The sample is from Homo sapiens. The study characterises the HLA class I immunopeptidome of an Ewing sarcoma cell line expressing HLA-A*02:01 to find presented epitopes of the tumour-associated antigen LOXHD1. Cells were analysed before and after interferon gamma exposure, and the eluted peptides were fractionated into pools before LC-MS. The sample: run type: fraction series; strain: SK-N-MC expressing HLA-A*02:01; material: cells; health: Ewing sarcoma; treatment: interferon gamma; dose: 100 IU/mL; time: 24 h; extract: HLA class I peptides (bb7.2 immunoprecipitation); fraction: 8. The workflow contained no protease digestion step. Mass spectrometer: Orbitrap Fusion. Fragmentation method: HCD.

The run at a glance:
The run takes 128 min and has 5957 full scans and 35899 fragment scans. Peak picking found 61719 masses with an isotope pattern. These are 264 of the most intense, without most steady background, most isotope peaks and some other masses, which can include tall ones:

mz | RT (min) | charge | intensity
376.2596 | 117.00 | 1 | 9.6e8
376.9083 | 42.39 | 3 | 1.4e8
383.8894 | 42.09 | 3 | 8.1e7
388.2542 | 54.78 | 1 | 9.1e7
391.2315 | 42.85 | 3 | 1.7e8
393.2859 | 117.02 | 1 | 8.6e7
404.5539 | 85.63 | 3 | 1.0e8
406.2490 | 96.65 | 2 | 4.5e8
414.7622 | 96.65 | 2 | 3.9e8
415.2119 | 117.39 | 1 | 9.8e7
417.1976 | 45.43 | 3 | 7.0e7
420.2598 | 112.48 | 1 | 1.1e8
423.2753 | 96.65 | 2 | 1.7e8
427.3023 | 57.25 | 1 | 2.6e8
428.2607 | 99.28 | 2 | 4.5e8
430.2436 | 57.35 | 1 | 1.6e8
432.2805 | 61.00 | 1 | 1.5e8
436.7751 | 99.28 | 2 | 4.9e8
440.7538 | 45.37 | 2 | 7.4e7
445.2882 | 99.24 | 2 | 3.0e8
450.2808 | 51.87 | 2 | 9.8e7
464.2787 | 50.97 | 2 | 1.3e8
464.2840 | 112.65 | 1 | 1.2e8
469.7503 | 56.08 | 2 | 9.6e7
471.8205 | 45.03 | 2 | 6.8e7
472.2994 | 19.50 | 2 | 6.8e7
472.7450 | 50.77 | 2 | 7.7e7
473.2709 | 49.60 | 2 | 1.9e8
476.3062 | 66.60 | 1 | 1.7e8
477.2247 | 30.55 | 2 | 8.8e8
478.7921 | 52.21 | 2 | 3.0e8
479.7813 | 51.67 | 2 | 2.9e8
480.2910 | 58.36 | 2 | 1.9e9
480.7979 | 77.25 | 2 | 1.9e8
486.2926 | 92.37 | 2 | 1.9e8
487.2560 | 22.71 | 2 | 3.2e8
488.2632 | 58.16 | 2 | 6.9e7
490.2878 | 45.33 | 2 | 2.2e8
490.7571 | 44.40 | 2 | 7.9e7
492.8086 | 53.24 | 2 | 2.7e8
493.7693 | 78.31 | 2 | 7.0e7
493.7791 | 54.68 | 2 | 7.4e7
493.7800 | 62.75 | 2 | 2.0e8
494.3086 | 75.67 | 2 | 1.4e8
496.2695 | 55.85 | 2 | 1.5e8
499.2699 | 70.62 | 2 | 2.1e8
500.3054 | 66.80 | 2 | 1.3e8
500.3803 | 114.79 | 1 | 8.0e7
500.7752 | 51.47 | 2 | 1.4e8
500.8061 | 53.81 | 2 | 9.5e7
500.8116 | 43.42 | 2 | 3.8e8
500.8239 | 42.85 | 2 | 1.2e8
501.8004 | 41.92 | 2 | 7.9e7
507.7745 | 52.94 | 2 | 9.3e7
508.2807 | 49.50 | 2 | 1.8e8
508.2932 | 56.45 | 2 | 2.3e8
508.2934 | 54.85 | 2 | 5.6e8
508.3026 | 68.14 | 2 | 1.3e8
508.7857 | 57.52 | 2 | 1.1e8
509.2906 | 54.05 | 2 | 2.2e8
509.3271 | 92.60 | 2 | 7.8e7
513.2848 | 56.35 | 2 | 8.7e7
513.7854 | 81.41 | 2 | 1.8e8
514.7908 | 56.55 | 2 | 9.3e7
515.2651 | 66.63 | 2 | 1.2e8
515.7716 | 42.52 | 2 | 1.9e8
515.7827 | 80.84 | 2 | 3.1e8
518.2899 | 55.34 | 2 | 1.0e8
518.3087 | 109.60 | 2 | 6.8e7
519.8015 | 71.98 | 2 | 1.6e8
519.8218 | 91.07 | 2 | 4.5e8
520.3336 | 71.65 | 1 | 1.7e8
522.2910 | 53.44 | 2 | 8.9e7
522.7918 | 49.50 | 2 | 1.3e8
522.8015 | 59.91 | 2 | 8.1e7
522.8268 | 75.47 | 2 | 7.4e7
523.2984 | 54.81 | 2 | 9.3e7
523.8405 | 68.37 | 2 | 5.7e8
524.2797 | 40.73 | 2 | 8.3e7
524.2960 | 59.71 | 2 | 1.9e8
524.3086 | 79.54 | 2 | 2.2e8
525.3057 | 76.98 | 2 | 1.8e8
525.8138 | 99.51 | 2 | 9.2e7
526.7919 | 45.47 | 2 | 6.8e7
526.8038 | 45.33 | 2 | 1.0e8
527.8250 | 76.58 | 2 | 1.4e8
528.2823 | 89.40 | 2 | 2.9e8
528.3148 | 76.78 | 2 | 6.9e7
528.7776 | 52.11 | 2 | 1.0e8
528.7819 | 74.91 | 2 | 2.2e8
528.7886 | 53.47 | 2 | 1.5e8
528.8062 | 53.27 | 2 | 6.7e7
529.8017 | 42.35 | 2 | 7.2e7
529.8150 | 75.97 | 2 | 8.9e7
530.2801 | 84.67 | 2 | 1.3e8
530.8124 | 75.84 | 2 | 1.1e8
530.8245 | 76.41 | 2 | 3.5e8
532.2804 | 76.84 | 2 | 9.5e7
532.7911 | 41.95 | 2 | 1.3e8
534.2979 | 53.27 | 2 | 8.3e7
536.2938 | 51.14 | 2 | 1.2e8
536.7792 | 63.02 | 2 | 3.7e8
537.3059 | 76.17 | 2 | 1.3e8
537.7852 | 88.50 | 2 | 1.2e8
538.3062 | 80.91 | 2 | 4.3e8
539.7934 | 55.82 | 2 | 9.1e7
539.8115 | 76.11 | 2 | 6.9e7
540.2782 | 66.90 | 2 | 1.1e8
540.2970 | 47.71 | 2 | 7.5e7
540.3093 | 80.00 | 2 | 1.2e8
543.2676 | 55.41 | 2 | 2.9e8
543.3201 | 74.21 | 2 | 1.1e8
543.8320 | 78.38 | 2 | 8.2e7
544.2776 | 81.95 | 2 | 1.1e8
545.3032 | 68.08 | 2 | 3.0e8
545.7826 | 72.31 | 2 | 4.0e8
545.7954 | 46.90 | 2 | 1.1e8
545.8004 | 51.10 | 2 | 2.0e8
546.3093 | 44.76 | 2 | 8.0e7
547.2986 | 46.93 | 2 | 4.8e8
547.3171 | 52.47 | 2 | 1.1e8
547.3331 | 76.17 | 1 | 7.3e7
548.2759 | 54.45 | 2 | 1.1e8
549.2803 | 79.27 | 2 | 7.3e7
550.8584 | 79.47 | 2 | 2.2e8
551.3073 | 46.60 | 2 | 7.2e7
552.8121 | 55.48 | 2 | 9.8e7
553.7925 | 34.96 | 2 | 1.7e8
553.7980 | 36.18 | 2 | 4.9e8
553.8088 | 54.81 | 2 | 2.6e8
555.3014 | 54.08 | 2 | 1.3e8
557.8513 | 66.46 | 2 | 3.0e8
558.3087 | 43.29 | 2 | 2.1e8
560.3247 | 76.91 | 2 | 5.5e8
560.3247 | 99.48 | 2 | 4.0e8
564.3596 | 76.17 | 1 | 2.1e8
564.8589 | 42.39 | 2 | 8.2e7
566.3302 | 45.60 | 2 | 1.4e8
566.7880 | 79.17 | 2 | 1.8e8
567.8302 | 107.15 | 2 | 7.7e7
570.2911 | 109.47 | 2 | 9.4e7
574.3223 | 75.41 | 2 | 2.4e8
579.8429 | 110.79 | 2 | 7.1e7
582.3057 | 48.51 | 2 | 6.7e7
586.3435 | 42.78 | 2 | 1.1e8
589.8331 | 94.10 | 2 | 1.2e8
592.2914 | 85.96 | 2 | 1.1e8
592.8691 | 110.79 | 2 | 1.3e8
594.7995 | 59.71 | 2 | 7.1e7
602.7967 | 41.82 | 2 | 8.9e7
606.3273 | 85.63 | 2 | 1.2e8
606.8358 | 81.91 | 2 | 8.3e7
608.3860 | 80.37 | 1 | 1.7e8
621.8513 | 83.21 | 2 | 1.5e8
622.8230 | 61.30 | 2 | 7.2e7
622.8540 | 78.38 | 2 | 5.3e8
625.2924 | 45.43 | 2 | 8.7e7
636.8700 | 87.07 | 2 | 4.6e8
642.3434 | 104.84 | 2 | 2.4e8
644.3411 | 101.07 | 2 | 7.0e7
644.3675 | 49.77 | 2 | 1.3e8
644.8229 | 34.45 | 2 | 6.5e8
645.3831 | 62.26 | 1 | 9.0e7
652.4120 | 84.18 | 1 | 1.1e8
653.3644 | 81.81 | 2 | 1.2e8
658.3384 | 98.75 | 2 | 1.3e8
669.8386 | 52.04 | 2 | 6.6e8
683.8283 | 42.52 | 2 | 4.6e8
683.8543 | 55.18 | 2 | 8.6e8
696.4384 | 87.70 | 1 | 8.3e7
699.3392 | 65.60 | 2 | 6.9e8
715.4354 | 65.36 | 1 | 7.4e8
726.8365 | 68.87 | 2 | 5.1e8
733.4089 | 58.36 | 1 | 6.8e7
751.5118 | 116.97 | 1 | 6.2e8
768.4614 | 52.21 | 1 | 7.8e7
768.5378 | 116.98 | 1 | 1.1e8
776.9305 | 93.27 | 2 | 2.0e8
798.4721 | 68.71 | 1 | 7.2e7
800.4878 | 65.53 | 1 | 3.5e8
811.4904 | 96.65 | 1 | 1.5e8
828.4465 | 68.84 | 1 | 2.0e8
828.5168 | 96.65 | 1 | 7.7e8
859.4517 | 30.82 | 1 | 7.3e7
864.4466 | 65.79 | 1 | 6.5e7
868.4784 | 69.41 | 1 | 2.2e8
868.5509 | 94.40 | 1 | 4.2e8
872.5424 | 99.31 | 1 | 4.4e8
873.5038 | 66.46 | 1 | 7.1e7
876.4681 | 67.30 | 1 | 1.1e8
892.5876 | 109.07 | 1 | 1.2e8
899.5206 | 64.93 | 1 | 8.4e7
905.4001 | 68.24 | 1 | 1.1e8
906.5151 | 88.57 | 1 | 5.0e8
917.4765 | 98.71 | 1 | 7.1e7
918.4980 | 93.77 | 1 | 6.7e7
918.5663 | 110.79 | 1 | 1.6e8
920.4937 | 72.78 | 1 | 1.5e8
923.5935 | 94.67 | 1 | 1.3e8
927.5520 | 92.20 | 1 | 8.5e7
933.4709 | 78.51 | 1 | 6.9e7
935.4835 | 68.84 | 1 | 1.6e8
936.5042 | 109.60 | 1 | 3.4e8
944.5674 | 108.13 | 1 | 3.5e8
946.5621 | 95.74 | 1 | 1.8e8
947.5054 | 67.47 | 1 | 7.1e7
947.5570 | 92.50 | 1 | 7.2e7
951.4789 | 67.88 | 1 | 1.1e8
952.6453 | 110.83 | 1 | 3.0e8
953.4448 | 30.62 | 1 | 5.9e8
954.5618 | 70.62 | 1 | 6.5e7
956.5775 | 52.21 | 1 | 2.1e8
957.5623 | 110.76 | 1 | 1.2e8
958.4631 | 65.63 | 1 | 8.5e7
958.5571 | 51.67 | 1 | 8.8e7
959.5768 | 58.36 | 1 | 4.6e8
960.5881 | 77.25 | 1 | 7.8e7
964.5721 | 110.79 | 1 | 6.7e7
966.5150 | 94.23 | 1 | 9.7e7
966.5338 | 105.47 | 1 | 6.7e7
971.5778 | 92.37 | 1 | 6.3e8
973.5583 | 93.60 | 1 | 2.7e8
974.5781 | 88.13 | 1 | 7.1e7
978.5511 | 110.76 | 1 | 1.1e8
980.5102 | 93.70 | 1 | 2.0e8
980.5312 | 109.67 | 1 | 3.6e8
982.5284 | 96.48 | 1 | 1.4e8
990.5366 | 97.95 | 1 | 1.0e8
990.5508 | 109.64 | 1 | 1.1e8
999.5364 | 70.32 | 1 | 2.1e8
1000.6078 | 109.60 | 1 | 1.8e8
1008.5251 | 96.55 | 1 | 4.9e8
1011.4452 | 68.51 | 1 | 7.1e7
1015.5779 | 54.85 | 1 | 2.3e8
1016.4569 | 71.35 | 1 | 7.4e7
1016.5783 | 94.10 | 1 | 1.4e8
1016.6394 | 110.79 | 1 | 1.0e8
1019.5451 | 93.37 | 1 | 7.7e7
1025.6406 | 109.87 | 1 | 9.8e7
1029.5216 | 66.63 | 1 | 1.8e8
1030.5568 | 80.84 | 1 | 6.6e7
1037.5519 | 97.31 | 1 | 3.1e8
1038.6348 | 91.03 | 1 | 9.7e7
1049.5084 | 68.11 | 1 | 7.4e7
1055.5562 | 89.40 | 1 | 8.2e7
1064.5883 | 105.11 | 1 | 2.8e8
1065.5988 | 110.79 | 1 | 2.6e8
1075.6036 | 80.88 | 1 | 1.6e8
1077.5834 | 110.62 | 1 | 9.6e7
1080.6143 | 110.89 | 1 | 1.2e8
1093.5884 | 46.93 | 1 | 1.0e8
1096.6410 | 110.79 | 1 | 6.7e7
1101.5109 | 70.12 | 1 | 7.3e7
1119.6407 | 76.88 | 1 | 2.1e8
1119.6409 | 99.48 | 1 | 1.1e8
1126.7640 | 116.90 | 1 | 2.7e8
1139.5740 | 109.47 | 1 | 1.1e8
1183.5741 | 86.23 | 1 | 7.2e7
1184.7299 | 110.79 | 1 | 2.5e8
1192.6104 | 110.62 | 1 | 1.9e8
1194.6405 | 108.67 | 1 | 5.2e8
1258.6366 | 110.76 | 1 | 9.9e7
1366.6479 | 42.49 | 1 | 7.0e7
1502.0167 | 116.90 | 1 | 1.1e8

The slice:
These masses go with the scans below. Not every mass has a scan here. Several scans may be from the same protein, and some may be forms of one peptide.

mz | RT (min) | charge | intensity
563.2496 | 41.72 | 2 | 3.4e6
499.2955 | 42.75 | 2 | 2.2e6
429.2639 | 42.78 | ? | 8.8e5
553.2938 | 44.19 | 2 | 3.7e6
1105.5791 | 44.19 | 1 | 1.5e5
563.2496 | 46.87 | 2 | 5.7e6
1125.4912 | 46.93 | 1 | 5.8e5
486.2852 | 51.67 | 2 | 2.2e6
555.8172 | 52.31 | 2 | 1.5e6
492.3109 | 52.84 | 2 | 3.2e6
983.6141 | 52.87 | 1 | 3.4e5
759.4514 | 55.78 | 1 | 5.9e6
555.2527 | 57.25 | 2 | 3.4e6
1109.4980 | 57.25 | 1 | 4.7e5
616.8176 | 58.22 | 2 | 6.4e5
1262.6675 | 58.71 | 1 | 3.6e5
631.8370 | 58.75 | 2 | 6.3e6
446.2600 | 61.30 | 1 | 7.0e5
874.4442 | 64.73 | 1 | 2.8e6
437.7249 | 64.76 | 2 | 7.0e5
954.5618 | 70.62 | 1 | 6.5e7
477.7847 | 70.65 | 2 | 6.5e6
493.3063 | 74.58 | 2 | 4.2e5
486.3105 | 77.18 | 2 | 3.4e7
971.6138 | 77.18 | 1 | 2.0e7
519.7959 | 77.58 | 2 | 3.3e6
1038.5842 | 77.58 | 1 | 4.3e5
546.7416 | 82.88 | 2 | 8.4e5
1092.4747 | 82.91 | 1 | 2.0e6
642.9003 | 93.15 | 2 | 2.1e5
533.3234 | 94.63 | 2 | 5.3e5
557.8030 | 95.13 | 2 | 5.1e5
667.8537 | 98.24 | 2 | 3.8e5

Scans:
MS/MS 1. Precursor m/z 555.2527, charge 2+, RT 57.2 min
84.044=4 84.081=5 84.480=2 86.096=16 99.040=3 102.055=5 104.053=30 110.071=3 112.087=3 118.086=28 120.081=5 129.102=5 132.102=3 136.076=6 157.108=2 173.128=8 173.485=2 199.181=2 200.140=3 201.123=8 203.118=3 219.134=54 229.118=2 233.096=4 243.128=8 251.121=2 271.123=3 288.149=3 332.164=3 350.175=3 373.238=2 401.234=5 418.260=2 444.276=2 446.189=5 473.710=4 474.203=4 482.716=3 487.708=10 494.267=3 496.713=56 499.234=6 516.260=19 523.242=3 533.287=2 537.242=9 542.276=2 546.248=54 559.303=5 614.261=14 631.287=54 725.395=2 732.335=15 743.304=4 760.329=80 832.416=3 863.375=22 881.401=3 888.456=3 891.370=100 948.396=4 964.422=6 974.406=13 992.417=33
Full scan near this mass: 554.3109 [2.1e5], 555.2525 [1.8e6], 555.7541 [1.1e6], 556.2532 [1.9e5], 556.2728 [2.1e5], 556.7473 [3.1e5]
Leading candidate: RMLDDEMTV
Probability correct: 99%
Also possible: none close
Identified fragments: Imm-E-H2O 84.044 | Imm-L/I 86.096 | Imm-E 102.055 | Imm-M 104.053 | Imm-R-NH3 112.087 | y1 118.086 | y2-H2O 201.123 | y2 219.134 | internal LD 229.118 | internal MT 233.096 | b2-NH3 271.123 | b2 288.149 | y3-H2O 332.164 | y3 350.175 | a3 373.238 | b3 401.234 | b7^2 446.189 | b8-H2O^2 487.708 | b8^2 496.713 | b4-NH3 499.234 | b4 516.260 | p-H2O^2 546.248 | b5-NH3 614.261 | b5 631.287 | a6 732.335 | b6-NH3 743.304 | b6 760.329 | a7 863.375 | b7 891.370 | a8 964.422 | b8-H2O 974.406 | b8 992.417

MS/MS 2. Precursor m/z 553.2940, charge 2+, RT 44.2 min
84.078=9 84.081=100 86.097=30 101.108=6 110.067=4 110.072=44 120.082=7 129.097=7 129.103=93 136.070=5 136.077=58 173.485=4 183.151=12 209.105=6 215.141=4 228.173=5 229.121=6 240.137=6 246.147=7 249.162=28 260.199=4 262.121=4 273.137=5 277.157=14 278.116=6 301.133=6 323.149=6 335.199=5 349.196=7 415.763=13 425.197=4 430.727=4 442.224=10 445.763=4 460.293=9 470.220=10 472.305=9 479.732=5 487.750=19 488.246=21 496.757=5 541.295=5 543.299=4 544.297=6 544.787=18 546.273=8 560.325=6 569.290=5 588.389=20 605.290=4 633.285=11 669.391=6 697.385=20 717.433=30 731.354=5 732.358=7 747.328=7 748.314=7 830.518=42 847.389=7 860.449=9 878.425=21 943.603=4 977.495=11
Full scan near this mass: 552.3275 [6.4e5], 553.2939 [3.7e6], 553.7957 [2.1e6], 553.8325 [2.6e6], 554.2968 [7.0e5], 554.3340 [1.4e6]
Leading candidate: KVFNAHYNL
Probability correct: 99%
Also possible: none close
Identified fragments: Imm-K-NH3 84.081 | Imm-L/I 86.097 | a1 101.108 | Imm-H 110.072 | Imm-F 120.082 | Imm-Y 136.077 | b2 228.173 | y2-NH3 229.121 | y2 246.147 | internal NAH 323.149 | b6^2 349.196 | b7^2 430.727 | internal FNAH 470.220 | b8^2 487.750 | b5-NH3 543.299 | p-H2O^2 544.297 | p-NH3^2 544.787 | y4 546.273 | b5 560.325 | a6 669.391 | b6 697.385 | y6 731.354 | b7 860.449 | y7 878.425 | y8 977.495
Likely interfering peptide: YLLEKSRVV (2+, m/z 553.83): b2 277.157 | y4 460.293 | y5 588.389 | y6 717.433 | y7 830.518 | y8 943.603

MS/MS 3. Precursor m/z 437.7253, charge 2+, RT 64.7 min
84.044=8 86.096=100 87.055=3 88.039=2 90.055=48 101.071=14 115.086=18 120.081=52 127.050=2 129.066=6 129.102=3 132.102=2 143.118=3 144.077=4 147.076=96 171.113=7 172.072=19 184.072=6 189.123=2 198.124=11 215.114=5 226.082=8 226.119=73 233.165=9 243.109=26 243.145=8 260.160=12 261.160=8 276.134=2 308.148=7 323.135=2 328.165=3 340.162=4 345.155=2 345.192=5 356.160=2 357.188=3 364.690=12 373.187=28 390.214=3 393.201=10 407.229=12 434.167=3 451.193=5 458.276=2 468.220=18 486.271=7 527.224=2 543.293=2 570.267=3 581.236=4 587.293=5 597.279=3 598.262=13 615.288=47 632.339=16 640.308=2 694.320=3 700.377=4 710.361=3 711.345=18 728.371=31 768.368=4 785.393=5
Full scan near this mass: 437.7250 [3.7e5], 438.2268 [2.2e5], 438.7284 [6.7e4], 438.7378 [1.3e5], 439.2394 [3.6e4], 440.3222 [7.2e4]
Leading candidate: NGAPQFLGA
Probability correct: 99%
Also possible: none close
Identified fragments: Imm-Q-NH3 84.044 | Imm-L/I 86.096 | a1 87.055 | y1 90.055 | Imm-Q 101.071 | Imm-F 120.081 | y2-H2O 129.066 | internal LG-CO 143.118 | a2 144.077 | y2 147.076 | internal LG 171.113 | b2 172.072 | internal PQ-CO 198.124 | a3 215.114 | b3-NH3 226.082 | internal PQ 226.119 | internal FL-CO 233.165 | b3 243.109 | y3 260.160 | internal FL 261.160 | internal QF 276.134 | b4-NH3 323.135 | b4 340.162 | internal PQF 373.187 | y4 407.229 | b5-NH3 451.193 | b5 468.220 | internal PQFL 486.271 | internal PQFLG 543.293 | a6 587.293 | b6-H2O 597.279 | b6-NH3 598.262 | b6 615.288 | y6 632.339 | a7 700.377 | b7-H2O 710.361 | b7-NH3 711.345 | b7 728.371 | b8-NH3 768.368 | b8 785.393

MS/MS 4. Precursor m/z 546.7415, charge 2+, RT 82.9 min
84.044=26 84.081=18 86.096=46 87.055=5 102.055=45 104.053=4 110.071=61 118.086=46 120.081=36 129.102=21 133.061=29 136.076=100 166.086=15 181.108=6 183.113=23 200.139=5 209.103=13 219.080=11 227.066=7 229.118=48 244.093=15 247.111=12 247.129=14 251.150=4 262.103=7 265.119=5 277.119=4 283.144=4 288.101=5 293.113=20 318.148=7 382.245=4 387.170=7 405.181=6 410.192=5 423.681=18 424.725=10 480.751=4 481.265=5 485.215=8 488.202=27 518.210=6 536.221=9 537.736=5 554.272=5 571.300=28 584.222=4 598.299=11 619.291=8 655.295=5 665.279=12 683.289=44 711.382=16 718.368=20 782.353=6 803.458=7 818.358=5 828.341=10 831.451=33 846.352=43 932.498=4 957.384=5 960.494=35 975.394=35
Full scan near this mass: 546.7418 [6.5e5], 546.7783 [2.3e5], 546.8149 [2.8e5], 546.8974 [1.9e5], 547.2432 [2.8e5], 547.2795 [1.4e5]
Leading candidate: VM(+15.99)ASMFYEV
Probability correct: 99%
Also possible: none close
Identified fragments: Imm-E-H2O 84.044 | Imm-E 102.055 | Imm-M 104.053 | y1 118.086 | Imm-F 120.081 | Imm-Y 136.076 | b2-CH4SO 183.113 | internal M(+15.99)A 219.080 | y2-H2O 229.118 | b2 247.111 | y2 247.129 | internal YE-CO 265.119 | internal YE 293.113 | b3 318.148 | b4-H2O 387.170 | b4 405.181 | y3 410.192 | b5-H2O 518.210 | b5 536.221 | p-H2O^2 537.736 | b6-CH4SO 619.291 | a6 655.295 | b6-H2O 665.279 | b6 683.289 | b7-CH4SO 782.353 | a7 818.358 | b7-H2O 828.341 | b7 846.352 | b8-H2O 957.384 | b8 975.394
Likely interfering peptide: HAFEIIHLL (2+, m/z 546.81): b2 209.103 | y3 382.245 | b4 485.215 | b5 598.299 | b6 711.382

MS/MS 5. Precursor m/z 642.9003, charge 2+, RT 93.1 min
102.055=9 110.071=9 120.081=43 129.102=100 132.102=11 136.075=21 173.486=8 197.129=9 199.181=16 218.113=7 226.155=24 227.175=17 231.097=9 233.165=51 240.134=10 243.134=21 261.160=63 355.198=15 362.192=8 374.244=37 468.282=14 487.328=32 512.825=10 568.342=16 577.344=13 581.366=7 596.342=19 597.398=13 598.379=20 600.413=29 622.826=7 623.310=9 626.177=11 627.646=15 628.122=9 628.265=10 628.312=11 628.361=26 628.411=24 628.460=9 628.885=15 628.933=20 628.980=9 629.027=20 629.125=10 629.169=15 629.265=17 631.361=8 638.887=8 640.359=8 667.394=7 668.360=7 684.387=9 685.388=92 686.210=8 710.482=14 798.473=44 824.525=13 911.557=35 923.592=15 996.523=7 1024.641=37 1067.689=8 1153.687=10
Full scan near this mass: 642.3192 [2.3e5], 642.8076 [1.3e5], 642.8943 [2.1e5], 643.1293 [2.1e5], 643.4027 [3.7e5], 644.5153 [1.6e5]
Leading candidate: FLIILPKELQA
Probability correct: 95%
Also possible: none close
Identified fragments: Imm-E 102.055 | Imm-F 120.081 | internal LI-CO 199.181 | y2 218.113 | internal PK 226.155 | internal LI 227.175 | a2 233.165 | internal EL 243.134 | b2 261.160 | internal PKE 355.198 | b3 374.244 | internal LPKE 468.282 | b4 487.328 | y9^2 512.825 | internal PKELQ 596.342 | b10^2 598.379 | b5 600.413 | y6-NH3 668.360 | y6 685.388 | y7 798.473 | y8 911.557 | y9 1024.641 | b9 1067.689

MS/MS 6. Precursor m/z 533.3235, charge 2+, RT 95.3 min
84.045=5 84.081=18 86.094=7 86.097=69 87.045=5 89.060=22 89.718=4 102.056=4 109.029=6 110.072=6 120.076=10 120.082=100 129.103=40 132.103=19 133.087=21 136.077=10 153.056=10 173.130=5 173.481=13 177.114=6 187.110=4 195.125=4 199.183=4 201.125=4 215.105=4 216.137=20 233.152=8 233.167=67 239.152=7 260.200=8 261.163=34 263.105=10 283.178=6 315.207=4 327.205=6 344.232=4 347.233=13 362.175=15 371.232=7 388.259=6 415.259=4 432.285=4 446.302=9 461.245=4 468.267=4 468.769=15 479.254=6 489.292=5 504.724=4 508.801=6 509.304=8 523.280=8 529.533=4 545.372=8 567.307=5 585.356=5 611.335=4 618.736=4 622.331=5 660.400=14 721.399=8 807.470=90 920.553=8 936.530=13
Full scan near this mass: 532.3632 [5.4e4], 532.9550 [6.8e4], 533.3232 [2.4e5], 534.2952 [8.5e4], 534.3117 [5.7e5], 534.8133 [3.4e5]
Leading candidate: unassigned

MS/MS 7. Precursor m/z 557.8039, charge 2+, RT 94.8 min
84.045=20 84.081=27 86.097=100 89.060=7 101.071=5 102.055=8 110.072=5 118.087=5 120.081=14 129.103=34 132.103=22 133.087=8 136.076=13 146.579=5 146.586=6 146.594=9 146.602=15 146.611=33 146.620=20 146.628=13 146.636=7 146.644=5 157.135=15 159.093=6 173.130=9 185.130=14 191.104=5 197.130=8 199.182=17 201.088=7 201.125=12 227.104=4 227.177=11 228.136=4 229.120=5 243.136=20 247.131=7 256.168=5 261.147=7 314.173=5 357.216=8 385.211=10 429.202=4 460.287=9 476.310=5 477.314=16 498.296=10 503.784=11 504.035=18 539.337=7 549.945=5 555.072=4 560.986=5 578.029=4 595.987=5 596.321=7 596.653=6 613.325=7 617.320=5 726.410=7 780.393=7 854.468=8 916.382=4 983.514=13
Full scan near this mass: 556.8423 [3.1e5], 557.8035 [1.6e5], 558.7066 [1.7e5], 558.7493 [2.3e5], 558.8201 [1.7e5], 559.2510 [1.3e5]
Leading candidate: ALAEIDLQEL
Probability correct: 99%
Also possible: none close
Identified fragments: Imm-E-H2O 84.045 | Imm-L/I 86.097 | Imm-Q 101.071 | Imm-E 102.055 | y1 132.103 | a2 157.135 | b2 185.130 | y2-H2O 243.136 | b3 256.168 | y2 261.147 | internal LAE 314.173 | a4 357.216 | b4 385.211 | internal AEID 429.202 | b5 498.296 | b6 613.325 | y5 617.320 | b7 726.410 | b8 854.468 | b9 983.514

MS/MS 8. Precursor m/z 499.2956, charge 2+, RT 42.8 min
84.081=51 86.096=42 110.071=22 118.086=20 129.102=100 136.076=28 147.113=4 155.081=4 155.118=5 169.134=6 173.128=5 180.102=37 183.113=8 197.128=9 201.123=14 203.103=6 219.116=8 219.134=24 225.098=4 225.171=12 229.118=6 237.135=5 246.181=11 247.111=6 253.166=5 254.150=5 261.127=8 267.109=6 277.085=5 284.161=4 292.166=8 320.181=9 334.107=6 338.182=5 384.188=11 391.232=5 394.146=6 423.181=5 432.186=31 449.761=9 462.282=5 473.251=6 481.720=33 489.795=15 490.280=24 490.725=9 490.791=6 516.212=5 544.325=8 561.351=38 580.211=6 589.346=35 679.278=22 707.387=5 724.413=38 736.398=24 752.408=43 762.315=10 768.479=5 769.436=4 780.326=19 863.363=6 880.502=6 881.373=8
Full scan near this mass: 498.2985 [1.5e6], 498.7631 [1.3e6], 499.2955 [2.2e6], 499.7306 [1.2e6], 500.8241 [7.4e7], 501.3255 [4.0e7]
Leading candidate: RLYGVYKV
Probability correct: 95%
Also possible: none close
Identified fragments: Imm-K-NH3 84.081 | Imm-L/I 86.096 | y1 118.086 | Imm-Y 136.076 | y2 246.181 | b2-NH3 253.166 | y3-H2O 391.232 | a4 462.282 | b4-NH3 473.251 | b4 490.280 | a5 561.351 | b5 589.346 | a6 724.413 | b6 752.408 | b7 880.502

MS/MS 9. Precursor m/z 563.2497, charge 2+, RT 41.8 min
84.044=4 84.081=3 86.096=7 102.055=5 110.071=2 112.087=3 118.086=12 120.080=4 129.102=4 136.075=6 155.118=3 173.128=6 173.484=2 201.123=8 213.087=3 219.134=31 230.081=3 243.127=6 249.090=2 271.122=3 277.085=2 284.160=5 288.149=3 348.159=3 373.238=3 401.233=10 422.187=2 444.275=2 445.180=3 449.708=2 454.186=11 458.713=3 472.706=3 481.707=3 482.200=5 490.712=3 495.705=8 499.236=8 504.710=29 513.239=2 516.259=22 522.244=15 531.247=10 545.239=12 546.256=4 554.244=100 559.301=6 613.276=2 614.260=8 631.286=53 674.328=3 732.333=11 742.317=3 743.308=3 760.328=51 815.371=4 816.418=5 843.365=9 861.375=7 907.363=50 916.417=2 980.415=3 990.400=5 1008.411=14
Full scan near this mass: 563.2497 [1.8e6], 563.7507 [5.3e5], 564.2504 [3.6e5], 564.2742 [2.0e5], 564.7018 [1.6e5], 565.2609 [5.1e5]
Against scan 1, this peptide measures about 15.99 Da heavier. The peaks in common include scan 1's b2, b3, b4, b5, b6, y1 and y2. Shifted by that mass, divided by the ion's charge: scan 1's b7 to 907.363, b7^2 to 454.186, b8 to 1008.411, b8^2 to 504.710.
Leading candidate: RMLDDEM(+15.99)TV
Probability correct: 99%
Also possible: none close
Identified fragments: Imm-E-H2O 84.044 | Imm-L/I 86.096 | Imm-E 102.055 | Imm-R-NH3 112.087 | y1 118.086 | y2-H2O 201.123 | y2 219.134 | internal M(+15.99)T 249.090 | b2-NH3 271.122 | internal EM(+15.99) 277.085 | b2 288.149 | y3-H2O 348.159 | a3 373.238 | b3 401.233 | b7-H2O^2 445.180 | b7^2 454.186 | b8-H2O^2 495.705 | b4-NH3 499.236 | b8^2 504.710 | b4 516.259 | p-CH4SO^2 531.247 | p-H2O^2 554.244 | b5-H2O 613.276 | b5-NH3 614.260 | b5 631.286 | a6 732.333 | b6-H2O 742.317 | b6-NH3 743.308 | b6 760.328 | b7-CH4SO 843.365 | b7 907.363 | a8 980.415 | b8-H2O 990.400 | b8 1008.411

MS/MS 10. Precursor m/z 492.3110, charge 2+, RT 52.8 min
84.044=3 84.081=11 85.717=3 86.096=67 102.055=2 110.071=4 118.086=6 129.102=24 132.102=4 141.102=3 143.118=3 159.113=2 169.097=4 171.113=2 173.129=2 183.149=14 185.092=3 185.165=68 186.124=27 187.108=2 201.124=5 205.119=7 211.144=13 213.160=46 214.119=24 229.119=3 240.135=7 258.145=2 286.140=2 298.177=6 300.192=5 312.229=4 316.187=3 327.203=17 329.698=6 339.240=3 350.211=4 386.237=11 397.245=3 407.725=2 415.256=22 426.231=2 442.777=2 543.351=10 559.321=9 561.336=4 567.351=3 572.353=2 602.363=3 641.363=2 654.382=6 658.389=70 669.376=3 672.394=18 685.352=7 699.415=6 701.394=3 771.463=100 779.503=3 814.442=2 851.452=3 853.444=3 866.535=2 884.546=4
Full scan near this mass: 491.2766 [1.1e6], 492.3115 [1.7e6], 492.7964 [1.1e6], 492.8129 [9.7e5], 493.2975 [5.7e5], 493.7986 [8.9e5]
Leading candidate: VIVEKPLSV
Probability correct: 99%
Also possible: none close
Identified fragments: Imm-E-H2O 84.044 | Imm-K-NH3 84.081 | Imm-L/I 86.096 | Imm-E 102.055 | y1 118.086 | internal LS-CO 173.129 | internal PL-CO 183.149 | a2 185.165 | y2-H2O 187.108 | internal LS 201.124 | y2 205.119 | internal PL 211.144 | b2 213.160 | internal VE 229.119 | internal EK-H2O 240.135 | internal EK 258.145 | internal PLS 298.177 | y3-H2O 300.192 | b3 312.229 | internal KPL 339.240 | y7^2 386.237 | y4-H2O 397.245 | y4 415.256 | y8^2 442.777 | y5 543.351 | y6-H2O 654.382 | y6 672.394 | y7 771.463 | b7 779.503 | b8 866.535 | y8 884.546

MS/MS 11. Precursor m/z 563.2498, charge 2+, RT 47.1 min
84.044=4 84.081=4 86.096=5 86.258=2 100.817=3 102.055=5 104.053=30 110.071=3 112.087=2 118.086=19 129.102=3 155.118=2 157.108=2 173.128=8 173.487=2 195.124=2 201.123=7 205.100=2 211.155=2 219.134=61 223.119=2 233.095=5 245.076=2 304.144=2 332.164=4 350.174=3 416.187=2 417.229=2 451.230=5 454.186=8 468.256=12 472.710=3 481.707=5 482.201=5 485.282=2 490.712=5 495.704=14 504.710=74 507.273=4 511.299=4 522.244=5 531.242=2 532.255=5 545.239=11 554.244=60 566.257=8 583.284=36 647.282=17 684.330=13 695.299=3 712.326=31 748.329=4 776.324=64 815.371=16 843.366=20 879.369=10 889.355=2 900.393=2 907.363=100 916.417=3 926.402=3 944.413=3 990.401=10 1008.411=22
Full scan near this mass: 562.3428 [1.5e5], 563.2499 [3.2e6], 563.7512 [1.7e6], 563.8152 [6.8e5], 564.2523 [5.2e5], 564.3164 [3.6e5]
The same precursor as scan 9, but 5 min later. A modification may sit on another residue here, which would move the fragments between the two sites. Recurring here: scan 9's b7, b7^2, b8, b8^2, y1 and y2.
Leading candidate: RM(+15.99)LDDEMTV
Probability correct: 99%
Also possible: none close
Identified fragments: Imm-E-H2O 84.044 | Imm-L/I 86.096 | Imm-E 102.055 | Imm-M 104.053 | Imm-R-NH3 112.087 | y1 118.086 | y2-H2O 201.123 | internal MT-CO 205.100 | y2 219.134 | internal MT 233.095 | internal DE 245.076 | b2 304.144 | y3-H2O 332.164 | y3 350.174 | b3 417.229 | b7^2 454.186 | b4-CH4SO 468.256 | b8-H2O^2 495.704 | b8^2 504.710 | b4 532.255 | p-H2O^2 554.244 | b5-CH4SO 583.284 | b5 647.282 | b6-CH4SO 712.326 | a6 748.329 | b6 776.324 | b7-CH4SO 843.366 | a7 879.369 | b7-H2O 889.355 | b7 907.363 | b8-CH4SO 944.413 | b8-H2O 990.401 | b8 1008.411

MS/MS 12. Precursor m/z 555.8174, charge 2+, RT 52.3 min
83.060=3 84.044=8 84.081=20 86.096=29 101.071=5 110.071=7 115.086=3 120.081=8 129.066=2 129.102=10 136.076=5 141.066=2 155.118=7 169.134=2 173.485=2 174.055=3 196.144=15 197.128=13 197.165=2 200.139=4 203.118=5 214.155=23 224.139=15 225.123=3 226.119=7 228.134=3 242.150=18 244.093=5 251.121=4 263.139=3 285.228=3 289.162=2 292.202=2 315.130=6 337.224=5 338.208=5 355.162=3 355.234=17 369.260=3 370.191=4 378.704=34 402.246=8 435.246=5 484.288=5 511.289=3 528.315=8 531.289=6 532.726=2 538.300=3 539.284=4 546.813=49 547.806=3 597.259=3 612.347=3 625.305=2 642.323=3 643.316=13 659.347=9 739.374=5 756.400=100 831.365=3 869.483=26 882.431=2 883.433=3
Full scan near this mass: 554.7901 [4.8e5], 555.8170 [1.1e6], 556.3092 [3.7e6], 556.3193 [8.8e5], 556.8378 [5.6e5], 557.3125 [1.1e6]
Leading candidate: QLLPQENRL
Probability correct: 99%
Also possible: none close
Identified fragments: Imm-E-H2O 84.044 | Imm-L/I 86.096 | a1 101.071 | a2 214.155 | b2-H2O 224.139 | b2-NH3 225.123 | internal PQ 226.119 | b2 242.150 | internal EN 244.093 | b3-H2O 337.224 | b3-NH3 338.208 | internal PQE 355.162 | b3 355.234 | y6-NH3^2 370.191 | y6^2 378.704 | y3 402.246 | y7^2 435.246 | y4 531.289 | p-H2O^2 546.813 | internal PQENR 625.305 | y5-NH3 642.323 | y5 659.347 | y6-NH3 739.374 | y6 756.400 | y7 869.483

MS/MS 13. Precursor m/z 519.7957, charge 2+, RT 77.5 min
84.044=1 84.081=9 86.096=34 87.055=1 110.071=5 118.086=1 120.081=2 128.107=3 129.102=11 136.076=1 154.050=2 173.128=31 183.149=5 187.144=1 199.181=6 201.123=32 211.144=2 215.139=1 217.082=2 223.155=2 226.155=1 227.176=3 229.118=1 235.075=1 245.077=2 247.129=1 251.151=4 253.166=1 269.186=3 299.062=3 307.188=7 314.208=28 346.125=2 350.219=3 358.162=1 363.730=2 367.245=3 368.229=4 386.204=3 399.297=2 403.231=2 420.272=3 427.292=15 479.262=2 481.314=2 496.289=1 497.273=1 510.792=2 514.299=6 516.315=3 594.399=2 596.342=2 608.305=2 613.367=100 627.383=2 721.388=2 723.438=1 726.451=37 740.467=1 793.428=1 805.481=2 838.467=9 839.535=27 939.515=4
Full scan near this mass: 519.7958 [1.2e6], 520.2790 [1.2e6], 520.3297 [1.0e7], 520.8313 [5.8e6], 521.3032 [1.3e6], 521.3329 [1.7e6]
Leading candidate: VTDEILHLV
Probability correct: 99%
Also possible: none close
Identified fragments: Imm-E-H2O 84.044 | Imm-L/I 86.096 | Imm-H 110.071 | y1 118.086 | a2 173.128 | b2 201.123 | internal TDE 346.125 | y3-H2O 350.219 | internal DEI 358.162 | y3 368.229 | y4 481.314 | p-H2O^2 510.792 | y5 594.399 | y6 723.438 | y7 838.467 | y8 939.515

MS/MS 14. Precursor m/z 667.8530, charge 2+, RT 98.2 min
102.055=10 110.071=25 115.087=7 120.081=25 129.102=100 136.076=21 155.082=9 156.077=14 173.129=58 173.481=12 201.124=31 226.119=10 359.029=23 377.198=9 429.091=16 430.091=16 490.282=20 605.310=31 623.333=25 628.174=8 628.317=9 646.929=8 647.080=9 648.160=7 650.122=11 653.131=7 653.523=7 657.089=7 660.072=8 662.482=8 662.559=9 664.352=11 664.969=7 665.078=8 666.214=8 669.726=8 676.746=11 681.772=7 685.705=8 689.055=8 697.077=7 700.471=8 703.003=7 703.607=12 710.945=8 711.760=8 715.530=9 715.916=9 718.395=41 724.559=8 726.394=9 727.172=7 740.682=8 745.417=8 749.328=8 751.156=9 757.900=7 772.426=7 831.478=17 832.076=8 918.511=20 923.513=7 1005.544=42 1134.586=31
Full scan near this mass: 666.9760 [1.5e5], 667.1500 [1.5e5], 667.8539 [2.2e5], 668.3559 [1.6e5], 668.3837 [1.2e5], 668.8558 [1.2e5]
Leading candidate: SLESSLIDIMRA
Probability correct: 99%
Also possible: none close
Identified fragments: Imm-E 102.055 | a2 173.129 | b2 201.124 | y3 377.198 | y4 490.282 | y5 605.310 | b11^2 623.333 | y6 718.395 | y7 831.478 | y8 918.511 | y9 1005.544 | y10 1134.586

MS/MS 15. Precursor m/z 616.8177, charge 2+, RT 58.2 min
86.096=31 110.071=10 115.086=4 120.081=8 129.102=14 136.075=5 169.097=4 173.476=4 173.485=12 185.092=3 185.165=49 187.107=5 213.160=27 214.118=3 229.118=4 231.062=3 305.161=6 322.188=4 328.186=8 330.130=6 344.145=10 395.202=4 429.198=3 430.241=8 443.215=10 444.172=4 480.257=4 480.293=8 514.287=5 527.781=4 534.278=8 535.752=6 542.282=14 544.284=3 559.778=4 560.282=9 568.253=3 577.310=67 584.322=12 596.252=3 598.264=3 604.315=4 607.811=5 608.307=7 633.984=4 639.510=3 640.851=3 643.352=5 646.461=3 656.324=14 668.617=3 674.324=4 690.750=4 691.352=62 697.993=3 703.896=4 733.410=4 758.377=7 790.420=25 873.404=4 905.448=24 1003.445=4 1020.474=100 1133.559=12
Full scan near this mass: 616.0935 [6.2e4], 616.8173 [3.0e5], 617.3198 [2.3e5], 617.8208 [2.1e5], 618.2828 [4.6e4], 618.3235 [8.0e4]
Leading candidate: VLDDVNPSARF
Probability correct: 99%
Also possible: none close
Identified fragments: Imm-L/I 86.096 | Imm-F 120.081 | internal PS 185.092 | a2 185.165 | b2 213.160 | internal VN 214.118 | internal LD 229.118 | internal DD 231.062 | y2-NH3 305.161 | y2 322.188 | b3 328.186 | internal DDV 330.130 | internal LDD 344.145 | b4 443.215 | internal DDVN 444.172 | y4 480.257 | a5 514.287 | b10^2 534.278 | b5 542.282 | y5-NH3 560.282 | y5 577.310 | p-H2O^2 607.811 | p-NH3^2 608.307 | b6 656.324 | y6-NH3 674.324 | y6 691.352 | y7 790.420 | y8 905.448 | y9-NH3 1003.445 | y9 1020.474 | y10 1133.559

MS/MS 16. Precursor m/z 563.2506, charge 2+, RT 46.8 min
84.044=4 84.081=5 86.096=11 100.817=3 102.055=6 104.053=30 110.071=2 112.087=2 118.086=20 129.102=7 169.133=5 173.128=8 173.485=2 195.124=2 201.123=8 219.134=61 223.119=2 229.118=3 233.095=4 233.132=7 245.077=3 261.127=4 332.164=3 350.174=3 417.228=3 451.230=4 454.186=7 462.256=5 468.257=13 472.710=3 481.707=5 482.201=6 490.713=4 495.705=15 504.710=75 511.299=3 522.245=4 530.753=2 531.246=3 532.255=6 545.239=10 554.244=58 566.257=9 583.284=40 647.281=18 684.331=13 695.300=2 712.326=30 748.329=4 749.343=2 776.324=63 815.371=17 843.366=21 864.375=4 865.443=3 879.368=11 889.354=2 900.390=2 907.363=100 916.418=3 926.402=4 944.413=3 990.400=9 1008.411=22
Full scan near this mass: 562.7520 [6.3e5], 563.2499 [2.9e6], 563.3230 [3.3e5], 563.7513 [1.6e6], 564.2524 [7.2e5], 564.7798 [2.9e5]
Same precursor as scan 11 and at about the same time. Shared peaks include scan 11's b6, b7, b7^2, b8, b8^2, y1, y2 and y3.
Leading candidate: RM(+15.99)LDDEMTV
Probability correct: 99%
Also possible: none close
Identified fragments: Imm-E-H2O 84.044 | Imm-L/I 86.096 | Imm-E 102.055 | Imm-M 104.053 | Imm-R-NH3 112.087 | y1 118.086 | y2-H2O 201.123 | y2 219.134 | internal LD 229.118 | internal MT 233.095 | internal M(+15.99)L-CO 233.132 | internal DE 245.077 | internal M(+15.99)L 261.127 | y3-H2O 332.164 | y3 350.174 | b3 417.228 | b7^2 454.186 | b4-CH4SO 468.257 | b8-H2O^2 495.705 | b8^2 504.710 | b4 532.255 | p-H2O^2 554.244 | b5-CH4SO 583.284 | b5 647.281 | b6-CH4SO 712.326 | a6 748.329 | b6 776.324 | b7-CH4SO 843.366 | a7 879.368 | b7-H2O 889.354 | b7 907.363 | b8-CH4SO 944.413 | b8-H2O 990.400 | b8 1008.411

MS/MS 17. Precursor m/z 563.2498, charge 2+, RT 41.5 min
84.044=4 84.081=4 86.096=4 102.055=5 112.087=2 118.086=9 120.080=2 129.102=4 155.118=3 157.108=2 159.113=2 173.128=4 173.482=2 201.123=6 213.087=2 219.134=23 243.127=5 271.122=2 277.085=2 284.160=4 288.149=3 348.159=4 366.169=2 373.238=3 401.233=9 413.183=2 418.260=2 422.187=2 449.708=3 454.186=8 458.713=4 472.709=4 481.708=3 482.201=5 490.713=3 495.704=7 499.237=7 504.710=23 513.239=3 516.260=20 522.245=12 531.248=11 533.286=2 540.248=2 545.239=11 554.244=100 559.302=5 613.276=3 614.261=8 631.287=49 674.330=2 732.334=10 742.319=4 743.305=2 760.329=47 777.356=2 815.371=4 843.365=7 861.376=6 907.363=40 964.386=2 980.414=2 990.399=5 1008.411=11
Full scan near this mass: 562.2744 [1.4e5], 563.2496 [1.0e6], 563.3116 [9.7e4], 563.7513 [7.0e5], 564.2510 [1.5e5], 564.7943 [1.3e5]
The same precursor as scan 11, but 6 min earlier. A modification may sit on another residue here, which would move the fragments between the two sites. The peaks in common include that scan's b7, b7^2, b8, b8^2, y1 and y2.
Leading candidate: RMLDDEM(+15.99)TV
Probability correct: 99%
Also possible: none close
Identified fragments: Imm-E-H2O 84.044 | Imm-L/I 86.096 | Imm-E 102.055 | Imm-R-NH3 112.087 | y1 118.086 | y2-H2O 201.123 | y2 219.134 | b2-NH3 271.122 | internal EM(+15.99) 277.085 | b2 288.149 | y3-H2O 348.159 | y3 366.169 | a3 373.238 | b3 401.233 | b7^2 454.186 | b8-H2O^2 495.704 | b4-NH3 499.237 | b8^2 504.710 | b4 516.260 | p-CH4SO^2 531.248 | p-H2O^2 554.244 | b5-H2O 613.276 | b5-NH3 614.261 | b5 631.287 | a6 732.334 | b6-H2O 742.319 | b6-NH3 743.305 | b6 760.329 | b7-CH4SO 843.365 | b7 907.363 | a8 980.414 | b8-H2O 990.399 | b8 1008.411

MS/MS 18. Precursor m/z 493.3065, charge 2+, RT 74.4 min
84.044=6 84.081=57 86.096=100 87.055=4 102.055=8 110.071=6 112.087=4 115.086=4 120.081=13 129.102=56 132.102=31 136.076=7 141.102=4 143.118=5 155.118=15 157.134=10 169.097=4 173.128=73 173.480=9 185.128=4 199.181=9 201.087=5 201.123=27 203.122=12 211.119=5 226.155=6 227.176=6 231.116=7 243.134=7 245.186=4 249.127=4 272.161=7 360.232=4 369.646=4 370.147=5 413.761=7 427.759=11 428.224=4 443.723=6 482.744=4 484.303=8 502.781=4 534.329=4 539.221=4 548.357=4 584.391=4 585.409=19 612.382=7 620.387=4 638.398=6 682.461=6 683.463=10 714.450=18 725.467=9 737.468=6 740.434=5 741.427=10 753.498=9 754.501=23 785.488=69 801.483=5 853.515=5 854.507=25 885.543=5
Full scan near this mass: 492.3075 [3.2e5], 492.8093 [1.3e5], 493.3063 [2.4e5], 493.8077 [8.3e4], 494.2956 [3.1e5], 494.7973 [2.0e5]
Leading candidate: SLAEARLLL
Probability correct: 95%
Also possible: none close
Identified fragments: Imm-E-H2O 84.044 | Imm-L/I 86.096 | Imm-E 102.055 | Imm-R-NH3 112.087 | y1 132.102 | internal LA-CO 157.134 | a2 173.128 | internal LA 185.128 | internal AE 201.087 | b2 201.123 | y2-H2O 227.176 | y2 245.186 | b3 272.161 | b8^2 427.759 | internal AEAR 428.224 | p-H2O^2 484.303 | y5 585.409 | y6 714.450 | b7 741.427 | y7 785.488 | b8 854.507

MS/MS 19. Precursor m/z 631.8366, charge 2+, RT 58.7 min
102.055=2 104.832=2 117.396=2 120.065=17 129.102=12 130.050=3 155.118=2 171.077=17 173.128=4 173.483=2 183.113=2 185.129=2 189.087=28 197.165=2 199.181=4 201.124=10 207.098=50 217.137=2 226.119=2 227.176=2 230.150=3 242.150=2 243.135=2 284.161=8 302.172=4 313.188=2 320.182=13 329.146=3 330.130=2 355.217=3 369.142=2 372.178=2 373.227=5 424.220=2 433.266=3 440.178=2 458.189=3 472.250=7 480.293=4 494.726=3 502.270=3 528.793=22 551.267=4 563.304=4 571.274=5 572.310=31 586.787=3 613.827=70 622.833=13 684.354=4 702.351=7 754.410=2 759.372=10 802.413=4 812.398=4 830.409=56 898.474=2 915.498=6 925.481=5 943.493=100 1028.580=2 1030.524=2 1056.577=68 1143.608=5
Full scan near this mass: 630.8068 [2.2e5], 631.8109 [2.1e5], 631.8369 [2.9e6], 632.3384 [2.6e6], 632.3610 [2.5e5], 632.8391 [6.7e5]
Leading candidate: KMIEEAGAIIST
Probability correct: 99%
Also possible: none close
Identified fragments: y1-H2O 102.055 | y1 120.065 | internal IS-CO 173.128 | internal IS-H2O 183.113 | internal AI 185.129 | y2-H2O 189.087 | internal II-CO 199.181 | internal IS 201.124 | y2 207.098 | internal II 227.176 | internal GAI 242.150 | internal IE 243.135 | y3-H2O 302.172 | internal AGAI 313.188 | y3 320.182 | internal EAGA 329.146 | internal EEA 330.130 | b3-H2O 355.217 | internal IEE 372.178 | b3 373.227 | y4 433.266 | b9^2 472.250 | b4 502.270 | b10^2 528.793 | b11-H2O^2 563.304 | b11^2 572.310 | p-H2O^2 622.833 | b6 702.351 | b7 759.372 | a8 802.413 | b8-H2O 812.398 | b8 830.409 | a9 915.498 | b9-H2O 925.481 | b9 943.493 | a10 1028.580 | b10 1056.577 | b11 1143.608

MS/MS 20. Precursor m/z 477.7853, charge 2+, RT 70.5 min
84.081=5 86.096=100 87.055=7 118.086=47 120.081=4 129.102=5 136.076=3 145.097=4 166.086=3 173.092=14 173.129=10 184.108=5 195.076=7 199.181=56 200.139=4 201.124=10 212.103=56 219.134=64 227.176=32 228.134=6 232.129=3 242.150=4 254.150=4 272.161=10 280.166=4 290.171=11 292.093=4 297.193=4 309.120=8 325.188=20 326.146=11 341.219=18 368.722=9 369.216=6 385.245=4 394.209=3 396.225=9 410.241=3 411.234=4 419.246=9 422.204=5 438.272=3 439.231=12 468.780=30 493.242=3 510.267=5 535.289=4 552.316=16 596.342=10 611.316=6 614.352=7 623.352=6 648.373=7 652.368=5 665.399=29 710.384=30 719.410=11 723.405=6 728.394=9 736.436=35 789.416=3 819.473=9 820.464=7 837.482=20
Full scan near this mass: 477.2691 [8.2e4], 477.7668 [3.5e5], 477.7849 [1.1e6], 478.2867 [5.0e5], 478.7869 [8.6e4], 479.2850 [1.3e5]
Leading candidate: LINPNIATV
Probability correct: 99%
Also possible: none close
Identified fragments: Imm-L/I 86.096 | Imm-N 87.055 | y1 118.086 | internal AT-CO 145.097 | internal AT 173.092 | internal NP-CO 184.108 | a2 199.181 | internal IN-CO 200.139 | y2-H2O 201.124 | internal NP 212.103 | y2 219.134 | b2 227.176 | internal IN 228.134 | y3-H2O 272.161 | y3 290.171 | internal INP 325.188 | internal NPN 326.146 | b3 341.219 | y4-H2O 385.245 | internal PNIA 396.225 | b4 438.272 | internal INPN 439.231 | p-H2O^2 468.780 | b5-NH3 535.289 | b5 552.316 | y6-H2O 596.342 | y6 614.352 | b6-NH3 648.373 | b6 665.399 | y7-H2O 710.384 | b7-NH3 719.410 | y7 728.394 | b7 736.436 | b8-H2O 819.473 | b8-NH3 820.464 | b8 837.482

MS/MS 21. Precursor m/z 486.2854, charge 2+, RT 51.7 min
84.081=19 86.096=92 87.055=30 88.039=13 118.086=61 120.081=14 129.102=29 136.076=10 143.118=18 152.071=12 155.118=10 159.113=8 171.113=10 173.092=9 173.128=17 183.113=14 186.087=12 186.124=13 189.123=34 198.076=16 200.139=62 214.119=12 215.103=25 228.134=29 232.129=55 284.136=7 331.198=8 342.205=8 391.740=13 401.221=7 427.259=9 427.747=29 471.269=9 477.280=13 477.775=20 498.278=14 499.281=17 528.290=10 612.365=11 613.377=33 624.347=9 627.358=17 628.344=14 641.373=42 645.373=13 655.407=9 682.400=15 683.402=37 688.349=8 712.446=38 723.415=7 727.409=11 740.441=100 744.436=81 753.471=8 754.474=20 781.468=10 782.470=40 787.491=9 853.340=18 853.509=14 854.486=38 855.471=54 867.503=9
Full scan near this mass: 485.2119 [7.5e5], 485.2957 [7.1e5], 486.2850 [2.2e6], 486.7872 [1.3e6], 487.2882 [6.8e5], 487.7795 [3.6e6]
Leading candidate: NLSRGLVNV
Probability correct: 99%
Also possible: none close
Identified fragments: Imm-L/I 86.096 | a1 87.055 | y1 118.086 | internal GL-CO 143.118 | internal GL 171.113 | a2 200.139 | y2-H2O 214.119 | y2-NH3 215.103 | b2 228.134 | y2 232.129 | y3 331.198 | y4-NH3 427.259 | b8^2 427.747 | b4 471.269 | p-H2O^2 477.280 | p-NH3^2 477.775 | b5 528.290 | a6 613.377 | b6-NH3 624.347 | b6 641.373 | a7 712.446 | b7-NH3 723.415 | y7-NH3 727.409 | b7 740.441 | y7 744.436 | b8 854.486

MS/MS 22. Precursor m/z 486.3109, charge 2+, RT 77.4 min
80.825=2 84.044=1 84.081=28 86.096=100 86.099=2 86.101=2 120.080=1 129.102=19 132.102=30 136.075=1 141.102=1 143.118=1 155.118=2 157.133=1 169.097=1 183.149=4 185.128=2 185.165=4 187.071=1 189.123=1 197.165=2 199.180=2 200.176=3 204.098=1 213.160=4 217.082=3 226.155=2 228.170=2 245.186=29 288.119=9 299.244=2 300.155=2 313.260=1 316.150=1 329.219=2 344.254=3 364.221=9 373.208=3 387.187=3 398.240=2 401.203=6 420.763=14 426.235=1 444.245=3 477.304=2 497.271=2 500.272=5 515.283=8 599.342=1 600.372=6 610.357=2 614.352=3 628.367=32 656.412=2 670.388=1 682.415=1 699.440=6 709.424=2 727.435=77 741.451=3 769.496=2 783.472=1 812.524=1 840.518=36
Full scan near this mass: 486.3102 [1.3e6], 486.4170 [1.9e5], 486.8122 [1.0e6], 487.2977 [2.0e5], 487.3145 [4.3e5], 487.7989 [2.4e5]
Leading candidate: KVTDAIVLL
Probability correct: 99%
Also possible: none close
Identified fragments: Imm-K-NH3 84.081 | Imm-L/I 86.096 | y1 132.102 | internal AI-CO 157.133 | internal AI 185.128 | internal IV-CO 185.165 | internal DA 187.071 | a2 200.176 | internal IV 213.160 | internal TD 217.082 | b2 228.170 | y2 245.186 | internal TDA 288.119 | internal DAI 300.155 | internal VTD 316.150 | b3 329.219 | y3 344.254 | b7^2 364.221 | internal VTDA 387.187 | internal TDAI 401.203 | b8^2 420.763 | b4-H2O 426.235 | b4 444.245 | p-H2O^2 477.304 | b5-H2O 497.271 | b5 515.283 | a6 600.372 | b6-H2O 610.357 | b6 628.367 | a7 699.440 | b7-H2O 709.424 | b7 727.435 | a8 812.524 | b8 840.518

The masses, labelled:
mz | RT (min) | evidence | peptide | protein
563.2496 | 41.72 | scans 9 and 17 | RMLDDEM(+15.99)TV | DDR2
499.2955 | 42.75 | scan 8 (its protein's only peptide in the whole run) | RLYGVYKV | SNX4 (rests on one peptide)
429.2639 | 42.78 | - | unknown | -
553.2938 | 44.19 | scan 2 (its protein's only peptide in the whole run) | KVFNAHYNL | FEZF2 (or a close relative) (rests on one peptide)
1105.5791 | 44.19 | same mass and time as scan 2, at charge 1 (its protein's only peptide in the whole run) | KVFNAHYNL | FEZF2 (or a close relative) (rests on one peptide)
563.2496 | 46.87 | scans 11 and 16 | RM(+15.99)LDDEMTV | DDR2
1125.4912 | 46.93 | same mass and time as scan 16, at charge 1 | RM(+15.99)LDDEMTV | DDR2
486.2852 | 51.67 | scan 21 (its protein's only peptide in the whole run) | NLSRGLVNV | FIBP (rests on one peptide)
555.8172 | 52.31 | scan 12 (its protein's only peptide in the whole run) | QLLPQENRL | PDE7A (rests on one peptide)
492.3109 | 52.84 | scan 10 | VIVEKPLSV | PAPOLG
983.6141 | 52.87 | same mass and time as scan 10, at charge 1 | VIVEKPLSV | PAPOLG
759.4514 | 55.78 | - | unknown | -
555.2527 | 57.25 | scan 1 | RMLDDEMTV | DDR2
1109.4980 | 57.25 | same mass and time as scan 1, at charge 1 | RMLDDEMTV | DDR2
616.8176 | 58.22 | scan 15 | VLDDVNPSARF | DDR2
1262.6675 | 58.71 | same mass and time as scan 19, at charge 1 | KMIEEAGAIIST | ACOT7
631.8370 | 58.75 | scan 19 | KMIEEAGAIIST | ACOT7
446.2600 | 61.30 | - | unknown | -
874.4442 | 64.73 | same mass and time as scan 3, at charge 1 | NGAPQFLGA | EGR1
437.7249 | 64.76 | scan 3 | NGAPQFLGA | EGR1
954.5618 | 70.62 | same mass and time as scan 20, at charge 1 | LINPNIATV | CAD
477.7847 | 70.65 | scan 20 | LINPNIATV | CAD
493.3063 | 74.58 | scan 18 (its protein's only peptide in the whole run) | SLAEARLLL | KIF21B (rests on one peptide)
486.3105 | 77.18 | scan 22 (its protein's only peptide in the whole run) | KVTDAIVLL | UMPS (rests on one peptide)
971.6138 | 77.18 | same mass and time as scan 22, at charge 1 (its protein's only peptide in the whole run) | KVTDAIVLL | UMPS (rests on one peptide)
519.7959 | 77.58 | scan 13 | VTDEILHLV | PAPOLG (or a close relative)
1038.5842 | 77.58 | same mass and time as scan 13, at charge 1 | VTDEILHLV | PAPOLG (or a close relative)
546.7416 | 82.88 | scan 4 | VM(+15.99)ASMFYEV | CAD
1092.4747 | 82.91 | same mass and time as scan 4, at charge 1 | VM(+15.99)ASMFYEV | CAD
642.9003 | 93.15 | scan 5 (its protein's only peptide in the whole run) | FLIILPKELQA | ZSCAN26 (rests on one peptide)
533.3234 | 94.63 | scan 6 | unknown | -
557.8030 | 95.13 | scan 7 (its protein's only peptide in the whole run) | ALAEIDLQEL | ANAPC2 (rests on one peptide)
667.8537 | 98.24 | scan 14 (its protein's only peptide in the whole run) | SLESSLIDIMRA | CPEB4 (rests on one peptide)

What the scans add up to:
- Scans 1, 9, 11, 15, 16 and 17: 2 peptides of Discoidin domain-containing receptor 2 (DDR2, Q16832). These scans cover residues 323-333 and 435-443 of its 855 residues.
- Scans 4 and 20: 2 peptides of Multifunctional protein CAD (CAD, P27708). These scans cover residues 432-440 and 1964-1972 of its 2225 residues.
- Scans 10 and 13: 2 peptides of Poly(A) polymerase gamma (PAPOLG, Q9BWT3). These scans cover residues 205-213 and 568-576 of its 736 residues. 1 of the peptides could also come from a close relative.